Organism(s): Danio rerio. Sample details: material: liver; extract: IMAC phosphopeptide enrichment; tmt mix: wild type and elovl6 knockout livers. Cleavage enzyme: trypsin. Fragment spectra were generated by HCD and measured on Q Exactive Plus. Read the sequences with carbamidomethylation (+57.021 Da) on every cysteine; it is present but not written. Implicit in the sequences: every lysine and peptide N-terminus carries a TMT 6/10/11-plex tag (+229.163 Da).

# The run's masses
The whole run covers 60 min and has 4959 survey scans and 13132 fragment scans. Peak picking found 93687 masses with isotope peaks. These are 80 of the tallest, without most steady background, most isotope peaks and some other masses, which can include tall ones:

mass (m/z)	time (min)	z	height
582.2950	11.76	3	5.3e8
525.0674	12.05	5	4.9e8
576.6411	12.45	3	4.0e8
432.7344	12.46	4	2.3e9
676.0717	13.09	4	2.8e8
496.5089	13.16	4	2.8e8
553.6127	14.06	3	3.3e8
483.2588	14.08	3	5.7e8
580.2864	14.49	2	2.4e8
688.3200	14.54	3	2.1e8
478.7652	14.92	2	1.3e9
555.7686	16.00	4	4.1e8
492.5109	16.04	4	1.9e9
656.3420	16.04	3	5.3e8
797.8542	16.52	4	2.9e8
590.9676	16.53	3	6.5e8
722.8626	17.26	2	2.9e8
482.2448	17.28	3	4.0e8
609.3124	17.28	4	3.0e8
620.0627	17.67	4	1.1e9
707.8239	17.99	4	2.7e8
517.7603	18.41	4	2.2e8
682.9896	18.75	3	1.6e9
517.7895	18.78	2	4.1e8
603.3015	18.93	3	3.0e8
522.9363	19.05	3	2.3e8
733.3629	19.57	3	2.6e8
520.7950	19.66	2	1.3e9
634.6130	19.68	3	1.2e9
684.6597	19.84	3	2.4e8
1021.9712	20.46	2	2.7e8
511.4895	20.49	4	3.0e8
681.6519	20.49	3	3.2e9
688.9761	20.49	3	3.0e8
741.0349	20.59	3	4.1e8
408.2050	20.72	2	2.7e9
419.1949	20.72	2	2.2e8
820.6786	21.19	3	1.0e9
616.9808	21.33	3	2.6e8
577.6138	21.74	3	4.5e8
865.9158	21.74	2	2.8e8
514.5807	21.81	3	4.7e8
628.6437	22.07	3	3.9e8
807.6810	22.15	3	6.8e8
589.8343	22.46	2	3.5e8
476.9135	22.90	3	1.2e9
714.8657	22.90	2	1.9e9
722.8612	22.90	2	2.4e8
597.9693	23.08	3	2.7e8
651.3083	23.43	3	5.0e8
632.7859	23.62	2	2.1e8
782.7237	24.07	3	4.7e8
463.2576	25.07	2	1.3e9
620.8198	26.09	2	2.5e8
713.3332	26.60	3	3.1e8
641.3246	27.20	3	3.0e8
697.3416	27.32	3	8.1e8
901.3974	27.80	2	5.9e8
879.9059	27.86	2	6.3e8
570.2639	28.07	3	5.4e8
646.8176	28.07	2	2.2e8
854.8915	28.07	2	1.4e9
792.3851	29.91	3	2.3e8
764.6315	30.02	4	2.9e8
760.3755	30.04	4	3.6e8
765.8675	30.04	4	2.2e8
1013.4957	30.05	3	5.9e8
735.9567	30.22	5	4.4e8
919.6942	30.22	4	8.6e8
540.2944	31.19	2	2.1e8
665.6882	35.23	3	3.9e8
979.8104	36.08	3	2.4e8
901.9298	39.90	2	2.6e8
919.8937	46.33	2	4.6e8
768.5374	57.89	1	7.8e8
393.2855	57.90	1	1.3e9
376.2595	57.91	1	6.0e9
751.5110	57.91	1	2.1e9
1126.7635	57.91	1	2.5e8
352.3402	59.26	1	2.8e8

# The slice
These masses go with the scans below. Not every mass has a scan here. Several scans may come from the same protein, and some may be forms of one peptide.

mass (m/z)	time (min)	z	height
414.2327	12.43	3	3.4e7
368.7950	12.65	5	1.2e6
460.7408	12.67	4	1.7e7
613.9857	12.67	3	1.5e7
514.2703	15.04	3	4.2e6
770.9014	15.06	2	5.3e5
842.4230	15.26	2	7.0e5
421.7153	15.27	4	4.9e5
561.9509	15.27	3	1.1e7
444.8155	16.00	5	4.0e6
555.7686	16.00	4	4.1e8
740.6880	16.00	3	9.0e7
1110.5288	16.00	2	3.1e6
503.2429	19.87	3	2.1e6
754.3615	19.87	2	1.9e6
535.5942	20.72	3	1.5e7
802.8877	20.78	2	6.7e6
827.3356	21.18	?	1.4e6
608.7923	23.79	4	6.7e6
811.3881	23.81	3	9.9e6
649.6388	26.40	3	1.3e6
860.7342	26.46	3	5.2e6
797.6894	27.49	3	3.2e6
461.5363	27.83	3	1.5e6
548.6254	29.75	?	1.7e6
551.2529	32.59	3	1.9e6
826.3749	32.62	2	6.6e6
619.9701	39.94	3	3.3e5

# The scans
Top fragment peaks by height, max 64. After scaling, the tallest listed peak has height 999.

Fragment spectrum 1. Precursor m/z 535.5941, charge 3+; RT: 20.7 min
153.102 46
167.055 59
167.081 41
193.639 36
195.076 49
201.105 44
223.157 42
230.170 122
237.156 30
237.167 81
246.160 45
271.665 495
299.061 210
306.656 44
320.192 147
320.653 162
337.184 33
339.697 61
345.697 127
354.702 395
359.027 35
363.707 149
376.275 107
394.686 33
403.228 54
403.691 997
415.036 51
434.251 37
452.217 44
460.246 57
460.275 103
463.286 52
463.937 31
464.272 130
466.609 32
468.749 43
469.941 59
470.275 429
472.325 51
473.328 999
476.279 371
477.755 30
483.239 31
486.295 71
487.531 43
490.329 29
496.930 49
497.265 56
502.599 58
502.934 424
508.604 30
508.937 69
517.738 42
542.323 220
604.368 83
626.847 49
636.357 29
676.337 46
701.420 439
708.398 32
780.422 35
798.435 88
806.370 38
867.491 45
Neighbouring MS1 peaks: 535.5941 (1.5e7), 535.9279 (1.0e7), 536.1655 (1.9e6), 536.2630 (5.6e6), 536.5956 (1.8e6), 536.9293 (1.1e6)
Peaks accounted for: 376.275 -> y1 +K; 473.328 -> y2 +P; 237.167 -> y2++; 604.368 -> y3 +M; 701.420 -> y4 +P; 483.239 -> y6++ +PS(ph); 193.639 -> b1++ +R; 237.156 -> b2++ +S; 320.653 -> b3++ +S(ph); 867.491 -> y6-H3PO4; 434.251 -> y6-H3PO4++; 542.323 -> b3-H3PO4; 271.665 -> b3-H3PO4++; 320.192 -> b4-H3PO4++; 806.370 -> b5-H3PO4; 403.691 -> b5-H3PO4++; 452.217 -> b6-H3PO4++; 517.738 -> b7-H3PO4++; 502.934 -> prec-H3PO4+++; 230.170 -> intact tag
Best hit: RSS(ph)PS(ph)PMPK
Reliability: 0.95

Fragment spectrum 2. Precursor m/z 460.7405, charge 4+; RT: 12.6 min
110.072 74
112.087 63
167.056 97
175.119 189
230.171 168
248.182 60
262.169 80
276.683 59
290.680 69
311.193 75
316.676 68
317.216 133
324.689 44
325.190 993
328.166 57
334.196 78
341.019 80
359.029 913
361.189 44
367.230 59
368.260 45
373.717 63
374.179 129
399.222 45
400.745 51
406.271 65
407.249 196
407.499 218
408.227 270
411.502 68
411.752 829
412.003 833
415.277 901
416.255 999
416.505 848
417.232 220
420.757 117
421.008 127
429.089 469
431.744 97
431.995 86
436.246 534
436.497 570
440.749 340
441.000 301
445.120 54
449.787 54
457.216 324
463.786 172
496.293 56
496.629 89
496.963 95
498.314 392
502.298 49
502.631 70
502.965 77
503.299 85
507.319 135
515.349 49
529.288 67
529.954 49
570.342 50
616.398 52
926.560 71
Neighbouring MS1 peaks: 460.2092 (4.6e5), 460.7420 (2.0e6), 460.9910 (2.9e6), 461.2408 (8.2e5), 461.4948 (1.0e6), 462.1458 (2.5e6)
Peaks accounted for: 175.119 -> y1 +R; 317.216 -> y3++ +TK; 415.277 -> y5++ +PV; 367.230 -> b1 +H; 262.169 -> b2++ +R; 290.680 -> b3++ +G; 374.179 -> b4++ +S(ph); 515.349 -> y2-NH3; 616.398 -> y3-NH3; 406.271 -> y5-H2O++; 449.787 -> y6-H3PO4++; 498.314 -> y7-H3PO4++; 325.190 -> b4-H3PO4++; 373.717 -> b5-H3PO4++; 457.216 -> b6-H3PO4++; 436.246 -> prec-H3PO4++++; 110.072 -> imm(H); 112.087 -> imm(R-NH3); 230.171 -> intact tag; 436.497 -> prec-H3PO4++++ isotope
Best hit: HRGS(ph)PS(ph)PVTKR
Reliability: 0.99

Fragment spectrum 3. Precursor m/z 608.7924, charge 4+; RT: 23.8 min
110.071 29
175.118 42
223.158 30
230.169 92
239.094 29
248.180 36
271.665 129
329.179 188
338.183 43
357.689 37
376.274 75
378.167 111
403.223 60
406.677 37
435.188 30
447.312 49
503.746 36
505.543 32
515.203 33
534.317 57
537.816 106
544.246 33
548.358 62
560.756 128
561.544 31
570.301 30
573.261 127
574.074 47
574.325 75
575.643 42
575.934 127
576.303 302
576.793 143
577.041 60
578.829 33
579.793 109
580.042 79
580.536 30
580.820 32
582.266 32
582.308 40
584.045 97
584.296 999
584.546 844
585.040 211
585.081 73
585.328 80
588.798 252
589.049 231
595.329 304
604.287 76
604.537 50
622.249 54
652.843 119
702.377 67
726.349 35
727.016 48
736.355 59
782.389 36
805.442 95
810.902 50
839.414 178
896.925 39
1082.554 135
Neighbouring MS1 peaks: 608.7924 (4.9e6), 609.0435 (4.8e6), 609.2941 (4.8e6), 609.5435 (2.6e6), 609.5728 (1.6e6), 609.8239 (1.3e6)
Peaks accounted for: 376.274 -> y1 +K; 447.312 -> y2 +A; 548.358 -> y3 +T; 805.442 -> y5 +PC; 403.223 -> y5++; 537.816 -> y7++ +RL; 595.329 -> y8++ +D; 652.843 -> y9++ +D; 702.377 -> y10++ +V; 782.389 -> y11++ +C; 810.902 -> y12++ +G; 839.414 -> y13++ +G; 896.925 -> y14++ +D; 378.167 -> b4++; 406.677 -> b5++ +G; 435.188 -> b6++ +G; 515.203 -> b7++ +C; 622.249 -> b9++ +VD; 505.543 -> b11+++ +DR; 271.665 -> b3-H3PO4++; 329.179 -> b4-H3PO4++; 357.689 -> b5-H3PO4++; 573.261 -> b9-H3PO4++; 584.296 -> prec-H3PO4++++; 604.287 -> prec-H2O++++; 604.537 -> prec-NH3++++; 230.169 -> intact tag; 584.546 -> prec-H3PO4++++ isotope
Best hit: RSS(ph)DGGCVDDRLPCTAK
Reliability: 0.60
Competing matches: RS(ph)SDGGCVDDRLPCTAK [0.40]

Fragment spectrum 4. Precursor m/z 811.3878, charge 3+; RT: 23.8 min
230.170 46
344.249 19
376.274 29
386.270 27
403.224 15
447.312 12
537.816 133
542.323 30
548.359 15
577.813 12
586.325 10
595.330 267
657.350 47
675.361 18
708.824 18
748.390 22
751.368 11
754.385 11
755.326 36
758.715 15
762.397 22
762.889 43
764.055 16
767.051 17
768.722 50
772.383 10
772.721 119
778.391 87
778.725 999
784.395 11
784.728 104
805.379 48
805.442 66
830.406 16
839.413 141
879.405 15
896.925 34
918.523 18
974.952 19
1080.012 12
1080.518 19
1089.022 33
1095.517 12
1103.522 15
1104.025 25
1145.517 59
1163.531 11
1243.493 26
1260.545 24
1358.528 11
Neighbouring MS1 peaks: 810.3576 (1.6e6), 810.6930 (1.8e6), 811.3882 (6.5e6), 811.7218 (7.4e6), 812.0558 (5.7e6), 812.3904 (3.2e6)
Peaks accounted for: 376.274 -> y1 +K; 447.312 -> y2 +A; 548.359 -> y3 +T; 805.442 -> y5 +PC; 403.224 -> y5++; 918.523 -> y6 +L; 537.816 -> y7++ +R; 595.330 -> y8++ +D; 839.413 -> y13++; 896.925 -> y14++ +D; 386.270 -> b1 +R; 755.326 -> b4 +S(ph)SD; 1243.493 -> b9; 1358.528 -> b10 +D; 586.325 -> y8-H2O++; 830.406 -> y13-H2O++; 974.952 -> y16-H3PO4++; 542.323 -> b3-H3PO4; 657.350 -> b4-H3PO4; 1145.517 -> b9-H3PO4; 1260.545 -> b10-H3PO4; 708.824 -> b11-H3PO4++; 778.725 -> prec-H3PO4+++; 805.379 -> prec-H2O+++; 230.170 -> intact tag
Best hit: RS(ph)SDGGCVDDRLPCTAK
Reliability: 0.65
Competing matches: RSS(ph)DGGCVDDRLPCTAK [0.35]

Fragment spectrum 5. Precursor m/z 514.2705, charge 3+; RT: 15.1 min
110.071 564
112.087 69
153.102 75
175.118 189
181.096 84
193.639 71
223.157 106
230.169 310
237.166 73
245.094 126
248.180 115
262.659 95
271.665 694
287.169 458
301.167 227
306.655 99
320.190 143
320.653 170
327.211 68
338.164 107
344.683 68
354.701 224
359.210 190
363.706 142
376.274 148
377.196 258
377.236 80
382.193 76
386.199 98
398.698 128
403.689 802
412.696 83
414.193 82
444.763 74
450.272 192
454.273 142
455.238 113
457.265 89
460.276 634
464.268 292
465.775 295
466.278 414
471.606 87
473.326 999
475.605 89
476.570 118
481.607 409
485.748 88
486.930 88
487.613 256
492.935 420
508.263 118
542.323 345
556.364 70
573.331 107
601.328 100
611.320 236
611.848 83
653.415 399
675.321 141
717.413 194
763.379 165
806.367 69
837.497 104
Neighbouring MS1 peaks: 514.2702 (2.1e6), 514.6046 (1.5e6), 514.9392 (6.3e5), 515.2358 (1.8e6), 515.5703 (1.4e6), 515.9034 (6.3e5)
Compared with scan 1, the neutral mass is about 63.97 Da lighter. The peaks in common include that scan's b1++, b3++, y1, y2 and y2++.
Peaks accounted for: 376.274 -> y1 +K; 473.326 -> y2 +P; 237.166 -> y2++; 717.413 -> y4 +PM(ox); 359.210 -> y4++; 193.639 -> b1++ +R; 320.653 -> b3++ +SS(ph); 412.696 -> b5++ +PS; 556.364 -> y3-CH4SO; 653.415 -> y4-CH4SO; 327.211 -> y4-CH4SO++; 837.497 -> y6-CH4SO; 542.323 -> b3-H3PO4; 271.665 -> b3-H3PO4++; 320.190 -> b4-H3PO4++; 806.367 -> b5-H2O; 363.706 -> b5-H3PO4++; 403.689 -> b5-H2O++; 485.748 -> b7-H3PO4++; 481.607 -> prec-H3PO4+++; 492.935 -> prec-CH4SO+++; 508.263 -> prec-H2O+++; 112.087 -> imm(R-NH3); 230.169 -> intact tag
Best hit: RSS(ph)PSPM(ox)PK
Reliability: 0.90
Competing matches: RS(ph)SPSPM(ox)PK [0.10]

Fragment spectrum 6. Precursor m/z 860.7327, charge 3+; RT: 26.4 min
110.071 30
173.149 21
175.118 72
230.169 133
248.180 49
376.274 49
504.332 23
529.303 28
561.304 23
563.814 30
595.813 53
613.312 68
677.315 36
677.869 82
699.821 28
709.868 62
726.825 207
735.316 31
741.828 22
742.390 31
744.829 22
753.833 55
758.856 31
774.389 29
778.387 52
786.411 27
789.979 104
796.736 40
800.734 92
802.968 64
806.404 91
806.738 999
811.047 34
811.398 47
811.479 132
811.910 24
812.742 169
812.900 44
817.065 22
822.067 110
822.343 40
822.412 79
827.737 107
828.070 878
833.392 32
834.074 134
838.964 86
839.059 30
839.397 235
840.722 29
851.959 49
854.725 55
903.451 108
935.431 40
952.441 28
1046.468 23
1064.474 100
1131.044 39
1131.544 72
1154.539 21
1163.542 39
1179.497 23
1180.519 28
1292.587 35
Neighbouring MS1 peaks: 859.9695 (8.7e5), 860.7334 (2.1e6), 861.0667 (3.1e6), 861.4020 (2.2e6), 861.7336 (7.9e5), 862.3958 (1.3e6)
Peaks accounted for: 175.118 -> y1 +R; 735.316 -> y8; 822.343 -> y9 +S; 935.431 -> y10 +I; 1064.474 -> y11 +E; 1179.497 -> y12 +D; 1292.587 -> y13 +L; 952.441 -> y16++ +SKS(ph); 677.315 -> b4; 561.304 -> b6++ +SK; 758.856 -> b9++ +S(ph)LD; 1046.468 -> y11-H2O; 903.451 -> y16-H3PO4++; 613.312 -> b4-CH4SO; 595.813 -> b7-H3PO4++; 709.868 -> b9-H3PO4++; 774.389 -> b10-H3PO4++; 1154.539 -> b19-H3PO4++; 828.070 -> prec-H3PO4+++; 839.397 -> prec-CH4SO+++; 854.725 -> prec-H2O+++; 230.169 -> intact tag
Best hit: GM(ox)QDSKS(ph)LDEISGACGGGTR
Reliability: 0.85
Competing matches: GM(ox)QDS(ph)KSLDEISGACGGGTR [0.05]

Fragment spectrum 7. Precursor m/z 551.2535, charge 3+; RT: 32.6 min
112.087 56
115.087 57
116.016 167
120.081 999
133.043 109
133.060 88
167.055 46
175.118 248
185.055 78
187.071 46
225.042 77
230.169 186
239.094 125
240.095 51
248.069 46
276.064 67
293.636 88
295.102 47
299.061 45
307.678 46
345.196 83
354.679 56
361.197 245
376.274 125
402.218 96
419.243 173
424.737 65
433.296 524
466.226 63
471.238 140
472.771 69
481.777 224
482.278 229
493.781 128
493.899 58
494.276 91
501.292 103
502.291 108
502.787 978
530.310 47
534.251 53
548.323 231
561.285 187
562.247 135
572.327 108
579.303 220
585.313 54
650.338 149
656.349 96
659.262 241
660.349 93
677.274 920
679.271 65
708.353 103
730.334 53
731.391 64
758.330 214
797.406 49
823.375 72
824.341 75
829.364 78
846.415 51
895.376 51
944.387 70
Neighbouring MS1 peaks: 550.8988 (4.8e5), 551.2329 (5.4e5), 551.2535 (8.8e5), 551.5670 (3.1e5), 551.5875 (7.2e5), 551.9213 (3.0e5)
Peaks accounted for: 376.274 -> y1 +K; 433.296 -> y2 +G; 548.323 -> y3 +D; 708.353 -> y4 +C; 354.679 -> y4++; 823.375 -> y5 +D; 659.262 -> b3 +S(ph)FD; 758.330 -> b4 +V; 829.364 -> b5 +A; 944.387 -> b6 +D; 530.310 -> y3-H2O; 561.285 -> b3-H3PO4; 660.349 -> b4-H3PO4; 731.391 -> b5-H3PO4; 846.415 -> b6-H3PO4; 730.334 -> a4; 120.081 -> imm(F); 133.043 -> imm(C(cam)); 230.169 -> intact tag
Best hit: S(ph)FDVADCDGK
Reliability: 0.99

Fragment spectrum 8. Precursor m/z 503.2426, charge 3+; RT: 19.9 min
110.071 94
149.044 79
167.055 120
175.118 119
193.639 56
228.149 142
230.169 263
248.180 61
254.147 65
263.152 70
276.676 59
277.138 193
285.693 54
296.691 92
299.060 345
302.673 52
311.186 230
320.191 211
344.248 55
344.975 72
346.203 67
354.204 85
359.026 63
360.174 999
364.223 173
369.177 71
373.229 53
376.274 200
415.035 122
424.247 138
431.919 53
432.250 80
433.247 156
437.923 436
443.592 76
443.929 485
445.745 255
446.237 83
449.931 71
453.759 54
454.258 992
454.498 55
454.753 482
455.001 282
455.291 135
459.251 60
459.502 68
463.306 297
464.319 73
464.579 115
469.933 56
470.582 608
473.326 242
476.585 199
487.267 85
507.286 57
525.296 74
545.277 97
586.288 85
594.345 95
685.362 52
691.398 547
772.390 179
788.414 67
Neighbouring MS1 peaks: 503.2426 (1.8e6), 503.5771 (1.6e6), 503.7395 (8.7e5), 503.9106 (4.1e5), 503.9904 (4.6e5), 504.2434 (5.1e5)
Peaks accounted for: 376.274 -> y1 +K; 463.306 -> y2 +S; 594.345 -> y3 +M; 691.398 -> y4 +P; 346.203 -> y4++; 193.639 -> b1++ +R; 277.138 -> b2++ +S(ph); 455.291 -> b2-H3PO4; 228.149 -> b2-H3PO4++; 276.676 -> b3-H3PO4++; 360.174 -> b4-H3PO4++; 470.582 -> prec-H3PO4+++; 230.169 -> intact tag
Best hit: RS(ph)PS(ph)PMSK
Reliability: 0.99

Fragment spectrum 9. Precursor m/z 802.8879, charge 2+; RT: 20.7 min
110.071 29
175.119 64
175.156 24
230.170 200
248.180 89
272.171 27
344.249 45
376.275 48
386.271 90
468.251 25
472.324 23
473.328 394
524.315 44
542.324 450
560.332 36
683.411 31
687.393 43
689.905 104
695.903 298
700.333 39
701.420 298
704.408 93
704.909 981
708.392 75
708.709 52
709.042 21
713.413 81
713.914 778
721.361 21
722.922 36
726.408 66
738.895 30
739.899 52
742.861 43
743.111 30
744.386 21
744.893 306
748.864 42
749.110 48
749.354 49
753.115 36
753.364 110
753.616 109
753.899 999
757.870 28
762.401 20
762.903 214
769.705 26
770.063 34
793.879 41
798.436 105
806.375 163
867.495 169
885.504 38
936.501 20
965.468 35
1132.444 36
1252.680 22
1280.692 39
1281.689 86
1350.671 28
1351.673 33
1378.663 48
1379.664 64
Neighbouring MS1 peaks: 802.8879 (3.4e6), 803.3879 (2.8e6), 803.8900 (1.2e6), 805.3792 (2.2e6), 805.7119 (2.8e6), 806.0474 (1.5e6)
The same neutral mass as scan 1, at another charge and at about the same time. The peaks in common include that scan's y1, y2 and y4.
Peaks accounted for: 376.275 -> y1 +K; 473.328 -> y2 +P; 701.420 -> y4 +PM; 965.468 -> y6 +PS(ph); 386.271 -> b1 +R; 1132.444 -> b7; 683.411 -> y4-H2O; 867.495 -> y6-H3PO4; 542.324 -> b3-H3PO4; 806.375 -> b5-H3PO4; 753.899 -> prec-H3PO4++; 793.879 -> prec-H2O++; 230.170 -> intact tag
Best hit: RSS(ph)PS(ph)PMPK
Reliability: 0.90
Competing matches: RS(ph)SPS(ph)PMPK [0.10]

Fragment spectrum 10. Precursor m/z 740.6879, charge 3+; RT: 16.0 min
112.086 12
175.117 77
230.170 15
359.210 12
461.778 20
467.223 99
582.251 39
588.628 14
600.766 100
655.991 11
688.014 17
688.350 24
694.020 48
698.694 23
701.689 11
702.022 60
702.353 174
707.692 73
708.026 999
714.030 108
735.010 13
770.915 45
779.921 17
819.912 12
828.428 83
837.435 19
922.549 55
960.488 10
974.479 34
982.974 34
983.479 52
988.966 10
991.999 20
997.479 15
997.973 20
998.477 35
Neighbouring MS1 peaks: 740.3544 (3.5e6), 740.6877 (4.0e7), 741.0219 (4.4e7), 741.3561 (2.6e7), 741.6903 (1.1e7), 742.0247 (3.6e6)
Peaks accounted for: 175.117 -> y1 +R; 467.223 -> y3 +YE; 582.251 -> y4 +D; 600.766 -> y9++; 359.210 -> b1 +E; 819.912 -> b9++; 922.549 -> b4-H3PO4; 461.778 -> b4-H3PO4++; 770.915 -> b9-H3PO4++; 828.428 -> b10-H3PO4++; 974.479 -> b12-H3PO4++; 708.026 -> prec-H3PO4+++; 735.010 -> prec-NH3+++; 112.086 -> imm(R-NH3); 230.170 -> intact tag
Best hit: EKHS(ph)PSRYDDYER
Reliability: 0.90

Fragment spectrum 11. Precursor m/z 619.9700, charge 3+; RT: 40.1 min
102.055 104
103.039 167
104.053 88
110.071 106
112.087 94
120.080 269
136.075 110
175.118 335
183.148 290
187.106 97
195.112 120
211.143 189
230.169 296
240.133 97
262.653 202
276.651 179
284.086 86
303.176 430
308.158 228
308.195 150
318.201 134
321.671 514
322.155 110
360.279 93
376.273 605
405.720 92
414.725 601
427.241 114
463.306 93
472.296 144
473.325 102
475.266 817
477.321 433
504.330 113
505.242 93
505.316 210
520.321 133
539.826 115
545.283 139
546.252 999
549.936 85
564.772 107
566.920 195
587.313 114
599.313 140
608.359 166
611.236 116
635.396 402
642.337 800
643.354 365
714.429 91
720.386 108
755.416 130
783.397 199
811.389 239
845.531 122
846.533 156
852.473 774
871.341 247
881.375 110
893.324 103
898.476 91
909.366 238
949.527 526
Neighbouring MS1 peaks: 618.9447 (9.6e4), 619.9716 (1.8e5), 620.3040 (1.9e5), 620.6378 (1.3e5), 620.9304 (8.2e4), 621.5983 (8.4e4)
Peaks accounted for: 175.118 -> y1 +R; 545.283 -> y4 +PCI; 642.337 -> y5 +P; 321.671 -> y5++; 755.416 -> y6 +L; 852.473 -> y7 +P; 949.527 -> y8 +P; 475.266 -> y8++; 909.366 -> b6; 546.252 -> b3-H3PO4; 811.389 -> b6-H3PO4; 881.375 -> a6; 587.313 -> prec-H3PO4+++; 308.195 -> internal PPL; 112.087 -> imm(R-NH3); 230.169 -> intact tag
Best hit: SCS(ph)PPAPPLPPCIR
Reliability: 0.90
Competing matches: S(ph)CSPPAPPLPPCIR [0.10]

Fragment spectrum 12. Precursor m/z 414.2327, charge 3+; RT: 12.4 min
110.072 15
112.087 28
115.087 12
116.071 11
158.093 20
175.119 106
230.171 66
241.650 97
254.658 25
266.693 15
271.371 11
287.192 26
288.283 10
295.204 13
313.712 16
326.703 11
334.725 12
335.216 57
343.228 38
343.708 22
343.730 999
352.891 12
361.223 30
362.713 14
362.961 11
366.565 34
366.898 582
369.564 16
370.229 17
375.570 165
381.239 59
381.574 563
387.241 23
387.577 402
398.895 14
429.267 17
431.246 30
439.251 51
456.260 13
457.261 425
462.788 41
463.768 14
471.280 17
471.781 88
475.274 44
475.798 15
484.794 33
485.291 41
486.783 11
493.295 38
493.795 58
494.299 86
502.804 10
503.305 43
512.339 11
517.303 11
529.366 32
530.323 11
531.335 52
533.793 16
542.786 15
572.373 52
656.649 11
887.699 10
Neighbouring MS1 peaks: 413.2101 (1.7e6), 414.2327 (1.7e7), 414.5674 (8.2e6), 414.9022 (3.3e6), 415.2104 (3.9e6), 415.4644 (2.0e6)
Peaks accounted for: 175.119 -> y1 +R; 266.693 -> y2++ +K; 295.204 -> y3++ +G; 343.730 -> y4++ +P; 287.192 -> b1 +G; 533.793 -> b6++; 158.093 -> y1-NH3; 572.373 -> y3-NH3; 335.216 -> y4-NH3++; 370.229 -> b2-H2O; 457.261 -> b3-H3PO4; 381.574 -> prec-H3PO4+++; 512.339 -> internal PGK; 112.087 -> imm(R-NH3); 230.171 -> intact tag
Best hit: GTS(ph)PGKR
Reliability: 0.60
Competing matches: GT(ph)SPGKR [0.30]

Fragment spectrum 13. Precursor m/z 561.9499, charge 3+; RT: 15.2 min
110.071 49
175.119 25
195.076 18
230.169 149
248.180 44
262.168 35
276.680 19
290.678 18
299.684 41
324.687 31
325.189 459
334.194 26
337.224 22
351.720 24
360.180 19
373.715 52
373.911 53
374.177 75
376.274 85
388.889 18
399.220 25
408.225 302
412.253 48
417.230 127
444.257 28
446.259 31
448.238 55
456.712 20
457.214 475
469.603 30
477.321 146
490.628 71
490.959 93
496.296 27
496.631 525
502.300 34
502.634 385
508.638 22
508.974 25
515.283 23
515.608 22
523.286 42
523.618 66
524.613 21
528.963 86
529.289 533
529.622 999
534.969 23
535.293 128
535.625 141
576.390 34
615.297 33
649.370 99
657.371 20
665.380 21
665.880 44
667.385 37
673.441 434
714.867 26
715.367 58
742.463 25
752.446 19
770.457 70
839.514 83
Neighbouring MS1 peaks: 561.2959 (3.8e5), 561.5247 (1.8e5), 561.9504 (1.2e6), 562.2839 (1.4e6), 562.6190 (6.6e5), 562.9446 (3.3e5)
Relative to scan 2, the neutral mass is about 156.11 Da lighter. Recurring here: that scan's b2++, b3++ and b4++. Shifted by that mass, divided by the ion's charge: scan 2's y5++ to 337.224 (y4++ here).
Peaks accounted for: 376.274 -> y1 +K; 477.321 -> y2 +T; 576.390 -> y3 +V; 673.441 -> y4 +P; 337.224 -> y4++; 262.168 -> b2++ +HR; 290.678 -> b3++ +G; 374.177 -> b4++ +S(ph); 742.463 -> y5-H3PO4; 839.514 -> y6-H3PO4; 649.370 -> b4-H3PO4; 325.189 -> b4-H3PO4++; 373.715 -> b5-H3PO4++; 457.214 -> b6-H3PO4++; 529.289 -> prec-H3PO4+++; 110.071 -> imm(H); 230.169 -> intact tag; 529.622 -> prec-H3PO4+++ isotope
Best hit: HRGS(ph)PS(ph)PVTK
Reliability: 0.99

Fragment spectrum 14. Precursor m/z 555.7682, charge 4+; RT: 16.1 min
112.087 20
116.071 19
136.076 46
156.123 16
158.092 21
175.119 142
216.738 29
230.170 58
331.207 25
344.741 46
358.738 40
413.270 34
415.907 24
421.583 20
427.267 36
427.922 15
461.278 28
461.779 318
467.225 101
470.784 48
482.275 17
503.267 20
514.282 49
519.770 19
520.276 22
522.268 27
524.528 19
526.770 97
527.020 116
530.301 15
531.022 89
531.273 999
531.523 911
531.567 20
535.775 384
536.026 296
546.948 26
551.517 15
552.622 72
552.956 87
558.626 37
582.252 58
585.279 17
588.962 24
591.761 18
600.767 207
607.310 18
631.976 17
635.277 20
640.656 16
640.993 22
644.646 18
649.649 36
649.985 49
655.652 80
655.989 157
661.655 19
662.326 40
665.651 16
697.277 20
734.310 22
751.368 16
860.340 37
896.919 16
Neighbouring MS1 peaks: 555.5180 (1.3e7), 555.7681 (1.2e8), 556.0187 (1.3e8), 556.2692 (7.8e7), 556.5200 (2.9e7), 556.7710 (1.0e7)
The same neutral mass as scan 10, in a different charge state and at about the same time. Recurring here: that scan's y1, y3, y4 and y9++.
Peaks accounted for: 175.119 -> y1 +R; 467.225 -> y3 +YE; 582.252 -> y4 +D; 697.277 -> y5 +D; 860.340 -> y6 +Y; 600.767 -> y9++ +PSR; 358.738 -> b2++ +EK; 427.267 -> b3++ +H; 585.279 -> b10+++; 158.092 -> y1-NH3; 591.761 -> y9-H2O++; 635.277 -> y10-H3PO4++; 461.779 -> b4-H3PO4++; 531.273 -> prec-H3PO4++++; 551.517 -> prec-NH3++++; 662.326 -> internal KHS(ph); 734.310 -> internal PSRYDD; 112.087 -> imm(R-NH3); 136.076 -> imm(Y); 230.170 -> intact tag; 531.523 -> prec-H3PO4++++ isotope
Best hit: EKHS(ph)PSRYDDYER
Reliability: 0.90
Competing matches: EKHSPS(ph)RYDDYER [0.10]

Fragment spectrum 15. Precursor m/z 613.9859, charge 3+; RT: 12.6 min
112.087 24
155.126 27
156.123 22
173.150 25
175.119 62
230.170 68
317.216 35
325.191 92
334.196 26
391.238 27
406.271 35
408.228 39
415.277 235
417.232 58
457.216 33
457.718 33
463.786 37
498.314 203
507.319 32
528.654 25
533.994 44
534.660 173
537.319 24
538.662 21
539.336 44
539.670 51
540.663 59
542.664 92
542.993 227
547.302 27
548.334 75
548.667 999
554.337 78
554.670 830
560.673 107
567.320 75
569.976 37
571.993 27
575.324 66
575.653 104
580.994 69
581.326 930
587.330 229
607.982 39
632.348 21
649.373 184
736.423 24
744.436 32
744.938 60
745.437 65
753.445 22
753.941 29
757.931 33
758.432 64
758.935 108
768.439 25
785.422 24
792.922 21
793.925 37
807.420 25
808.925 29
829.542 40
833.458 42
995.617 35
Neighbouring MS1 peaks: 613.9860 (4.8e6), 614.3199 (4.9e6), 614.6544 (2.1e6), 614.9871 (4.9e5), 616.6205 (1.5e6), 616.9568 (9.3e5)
Same neutral mass as scan 2, at another charge and at about the same time. Shared peaks include scan 2's y1, y3++ and y5++.
Peaks accounted for: 175.119 -> y1 +R; 317.216 -> y3++ +TK; 829.542 -> y5 +PV; 415.277 -> y5++; 547.302 -> y7++ +PS(ph); 406.271 -> y5-H2O++; 995.617 -> y7-H3PO4; 498.314 -> y7-H3PO4++; 649.373 -> b4-H3PO4; 325.191 -> b4-H3PO4++; 457.216 -> b6-H3PO4++; 581.326 -> prec-H3PO4+++; 607.982 -> prec-H2O+++; 112.087 -> imm(R-NH3); 230.170 -> intact tag; 457.718 -> b6-H3PO4++ isotope
Best hit: HRGS(ph)PS(ph)PVTKR
Reliability: 0.90

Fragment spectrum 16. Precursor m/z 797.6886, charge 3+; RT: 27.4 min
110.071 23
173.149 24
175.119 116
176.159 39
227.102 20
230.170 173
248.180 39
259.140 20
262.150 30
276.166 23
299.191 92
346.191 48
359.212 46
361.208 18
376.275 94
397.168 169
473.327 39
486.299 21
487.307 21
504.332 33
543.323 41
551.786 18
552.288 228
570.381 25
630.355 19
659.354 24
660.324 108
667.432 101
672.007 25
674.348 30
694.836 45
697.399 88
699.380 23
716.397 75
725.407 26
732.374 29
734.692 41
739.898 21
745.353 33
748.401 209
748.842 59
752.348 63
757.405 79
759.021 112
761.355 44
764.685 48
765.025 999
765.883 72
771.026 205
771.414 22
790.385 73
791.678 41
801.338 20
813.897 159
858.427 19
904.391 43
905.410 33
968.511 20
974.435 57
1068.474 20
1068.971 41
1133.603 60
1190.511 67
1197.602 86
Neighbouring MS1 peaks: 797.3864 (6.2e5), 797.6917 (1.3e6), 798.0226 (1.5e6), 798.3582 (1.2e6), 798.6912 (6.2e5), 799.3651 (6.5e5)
Peaks accounted for: 175.119 -> y1 +R; 276.166 -> y2 +T; 486.299 -> y4 +PI; 543.323 -> y5 +G; 630.355 -> y6 +S; 790.385 -> y7 +C; 905.410 -> y8 +D; 361.208 -> b1 +M; 346.191 -> b4++ +SSR; 552.288 -> b8++; 660.324 -> b10++ +TD; 801.338 -> b12++ +S(ph)D; 259.140 -> y2-NH3; 974.435 -> y9-H3PO4; 1190.511 -> y11-H3PO4; 674.348 -> b4-NH3; 858.427 -> b6-NH3; 694.836 -> b11-H3PO4++; 752.348 -> b12-H3PO4++; 904.391 -> b15-H3PO4++; 765.025 -> prec-H3PO4+++; 791.678 -> prec-H2O+++; 230.170 -> intact tag
Best hit: MSSRPSLDTDS(ph)DCSGPITR
Reliability: 0.98

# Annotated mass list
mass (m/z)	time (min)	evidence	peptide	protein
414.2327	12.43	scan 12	GTS(ph)PGKR (site uncertain)	srrm1
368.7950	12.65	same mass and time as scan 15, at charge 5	HRGS(ph)PS(ph)PVTKR	srrm1
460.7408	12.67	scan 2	HRGS(ph)PS(ph)PVTKR	srrm1
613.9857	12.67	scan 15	HRGS(ph)PS(ph)PVTKR	srrm1
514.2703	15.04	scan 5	RSS(ph)PSPM(ox)PK (site uncertain)	srrm1
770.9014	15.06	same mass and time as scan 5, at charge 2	RSS(ph)PSPM(ox)PK (site uncertain)	srrm1
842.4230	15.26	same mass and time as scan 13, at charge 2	HRGS(ph)PS(ph)PVTK	srrm1
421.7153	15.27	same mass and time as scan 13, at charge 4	HRGS(ph)PS(ph)PVTK	srrm1
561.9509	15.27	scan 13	HRGS(ph)PS(ph)PVTK	srrm1
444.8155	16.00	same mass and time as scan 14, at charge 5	EKHS(ph)PSRYDDYER (site uncertain)	srsf10a
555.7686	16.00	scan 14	EKHS(ph)PSRYDDYER (site uncertain)	srsf10a
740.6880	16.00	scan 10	EKHS(ph)PSRYDDYER	srsf10a
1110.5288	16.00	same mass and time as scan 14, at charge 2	EKHS(ph)PSRYDDYER (site uncertain)	srsf10a
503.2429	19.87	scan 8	RS(ph)PS(ph)PMSK	srrm1
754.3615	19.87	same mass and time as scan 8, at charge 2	RS(ph)PS(ph)PMSK	srrm1
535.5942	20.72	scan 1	RSS(ph)PS(ph)PMPK	srrm1
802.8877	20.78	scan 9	RSS(ph)PS(ph)PMPK (site uncertain)	srrm1
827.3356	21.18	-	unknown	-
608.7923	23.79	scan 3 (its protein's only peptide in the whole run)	RSS(ph)DGGCVDDRLPCTAK (site uncertain)	rtknb (rests on one peptide)
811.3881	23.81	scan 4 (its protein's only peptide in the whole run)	RS(ph)SDGGCVDDRLPCTAK (site uncertain)	rtknb (rests on one peptide)
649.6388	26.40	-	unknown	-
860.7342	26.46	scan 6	GM(ox)QDSKS(ph)LDEISGACGGGTR (site uncertain)	borcs6
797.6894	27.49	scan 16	MSSRPSLDTDS(ph)DCSGPITR	borcs6
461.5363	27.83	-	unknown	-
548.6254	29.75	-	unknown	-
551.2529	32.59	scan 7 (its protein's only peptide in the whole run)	S(ph)FDVADCDGK	tbc1d2b (rests on one peptide)
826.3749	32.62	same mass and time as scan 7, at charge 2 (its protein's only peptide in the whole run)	S(ph)FDVADCDGK	tbc1d2b (rests on one peptide)
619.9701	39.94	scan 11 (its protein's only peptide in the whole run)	SCS(ph)PPAPPLPPCIR (site uncertain)	arhgap35b (rests on one peptide)

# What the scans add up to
- Scans 1, 2, 5, 8, 9, 12, 13 and 15: 5 peptides of Serine/arginine repetitive matrix protein 1 (srrm1, Q6PEG8). These scans cover residues 626-633, 655-674 and 685-691 of its 896 residues.
- Scans 6 and 16: 2 peptides of BLOC-1 related complex subunit 6 (borcs6, Q1LVE2). These scans cover residues 237-256 and 302-320 of its 435 residues.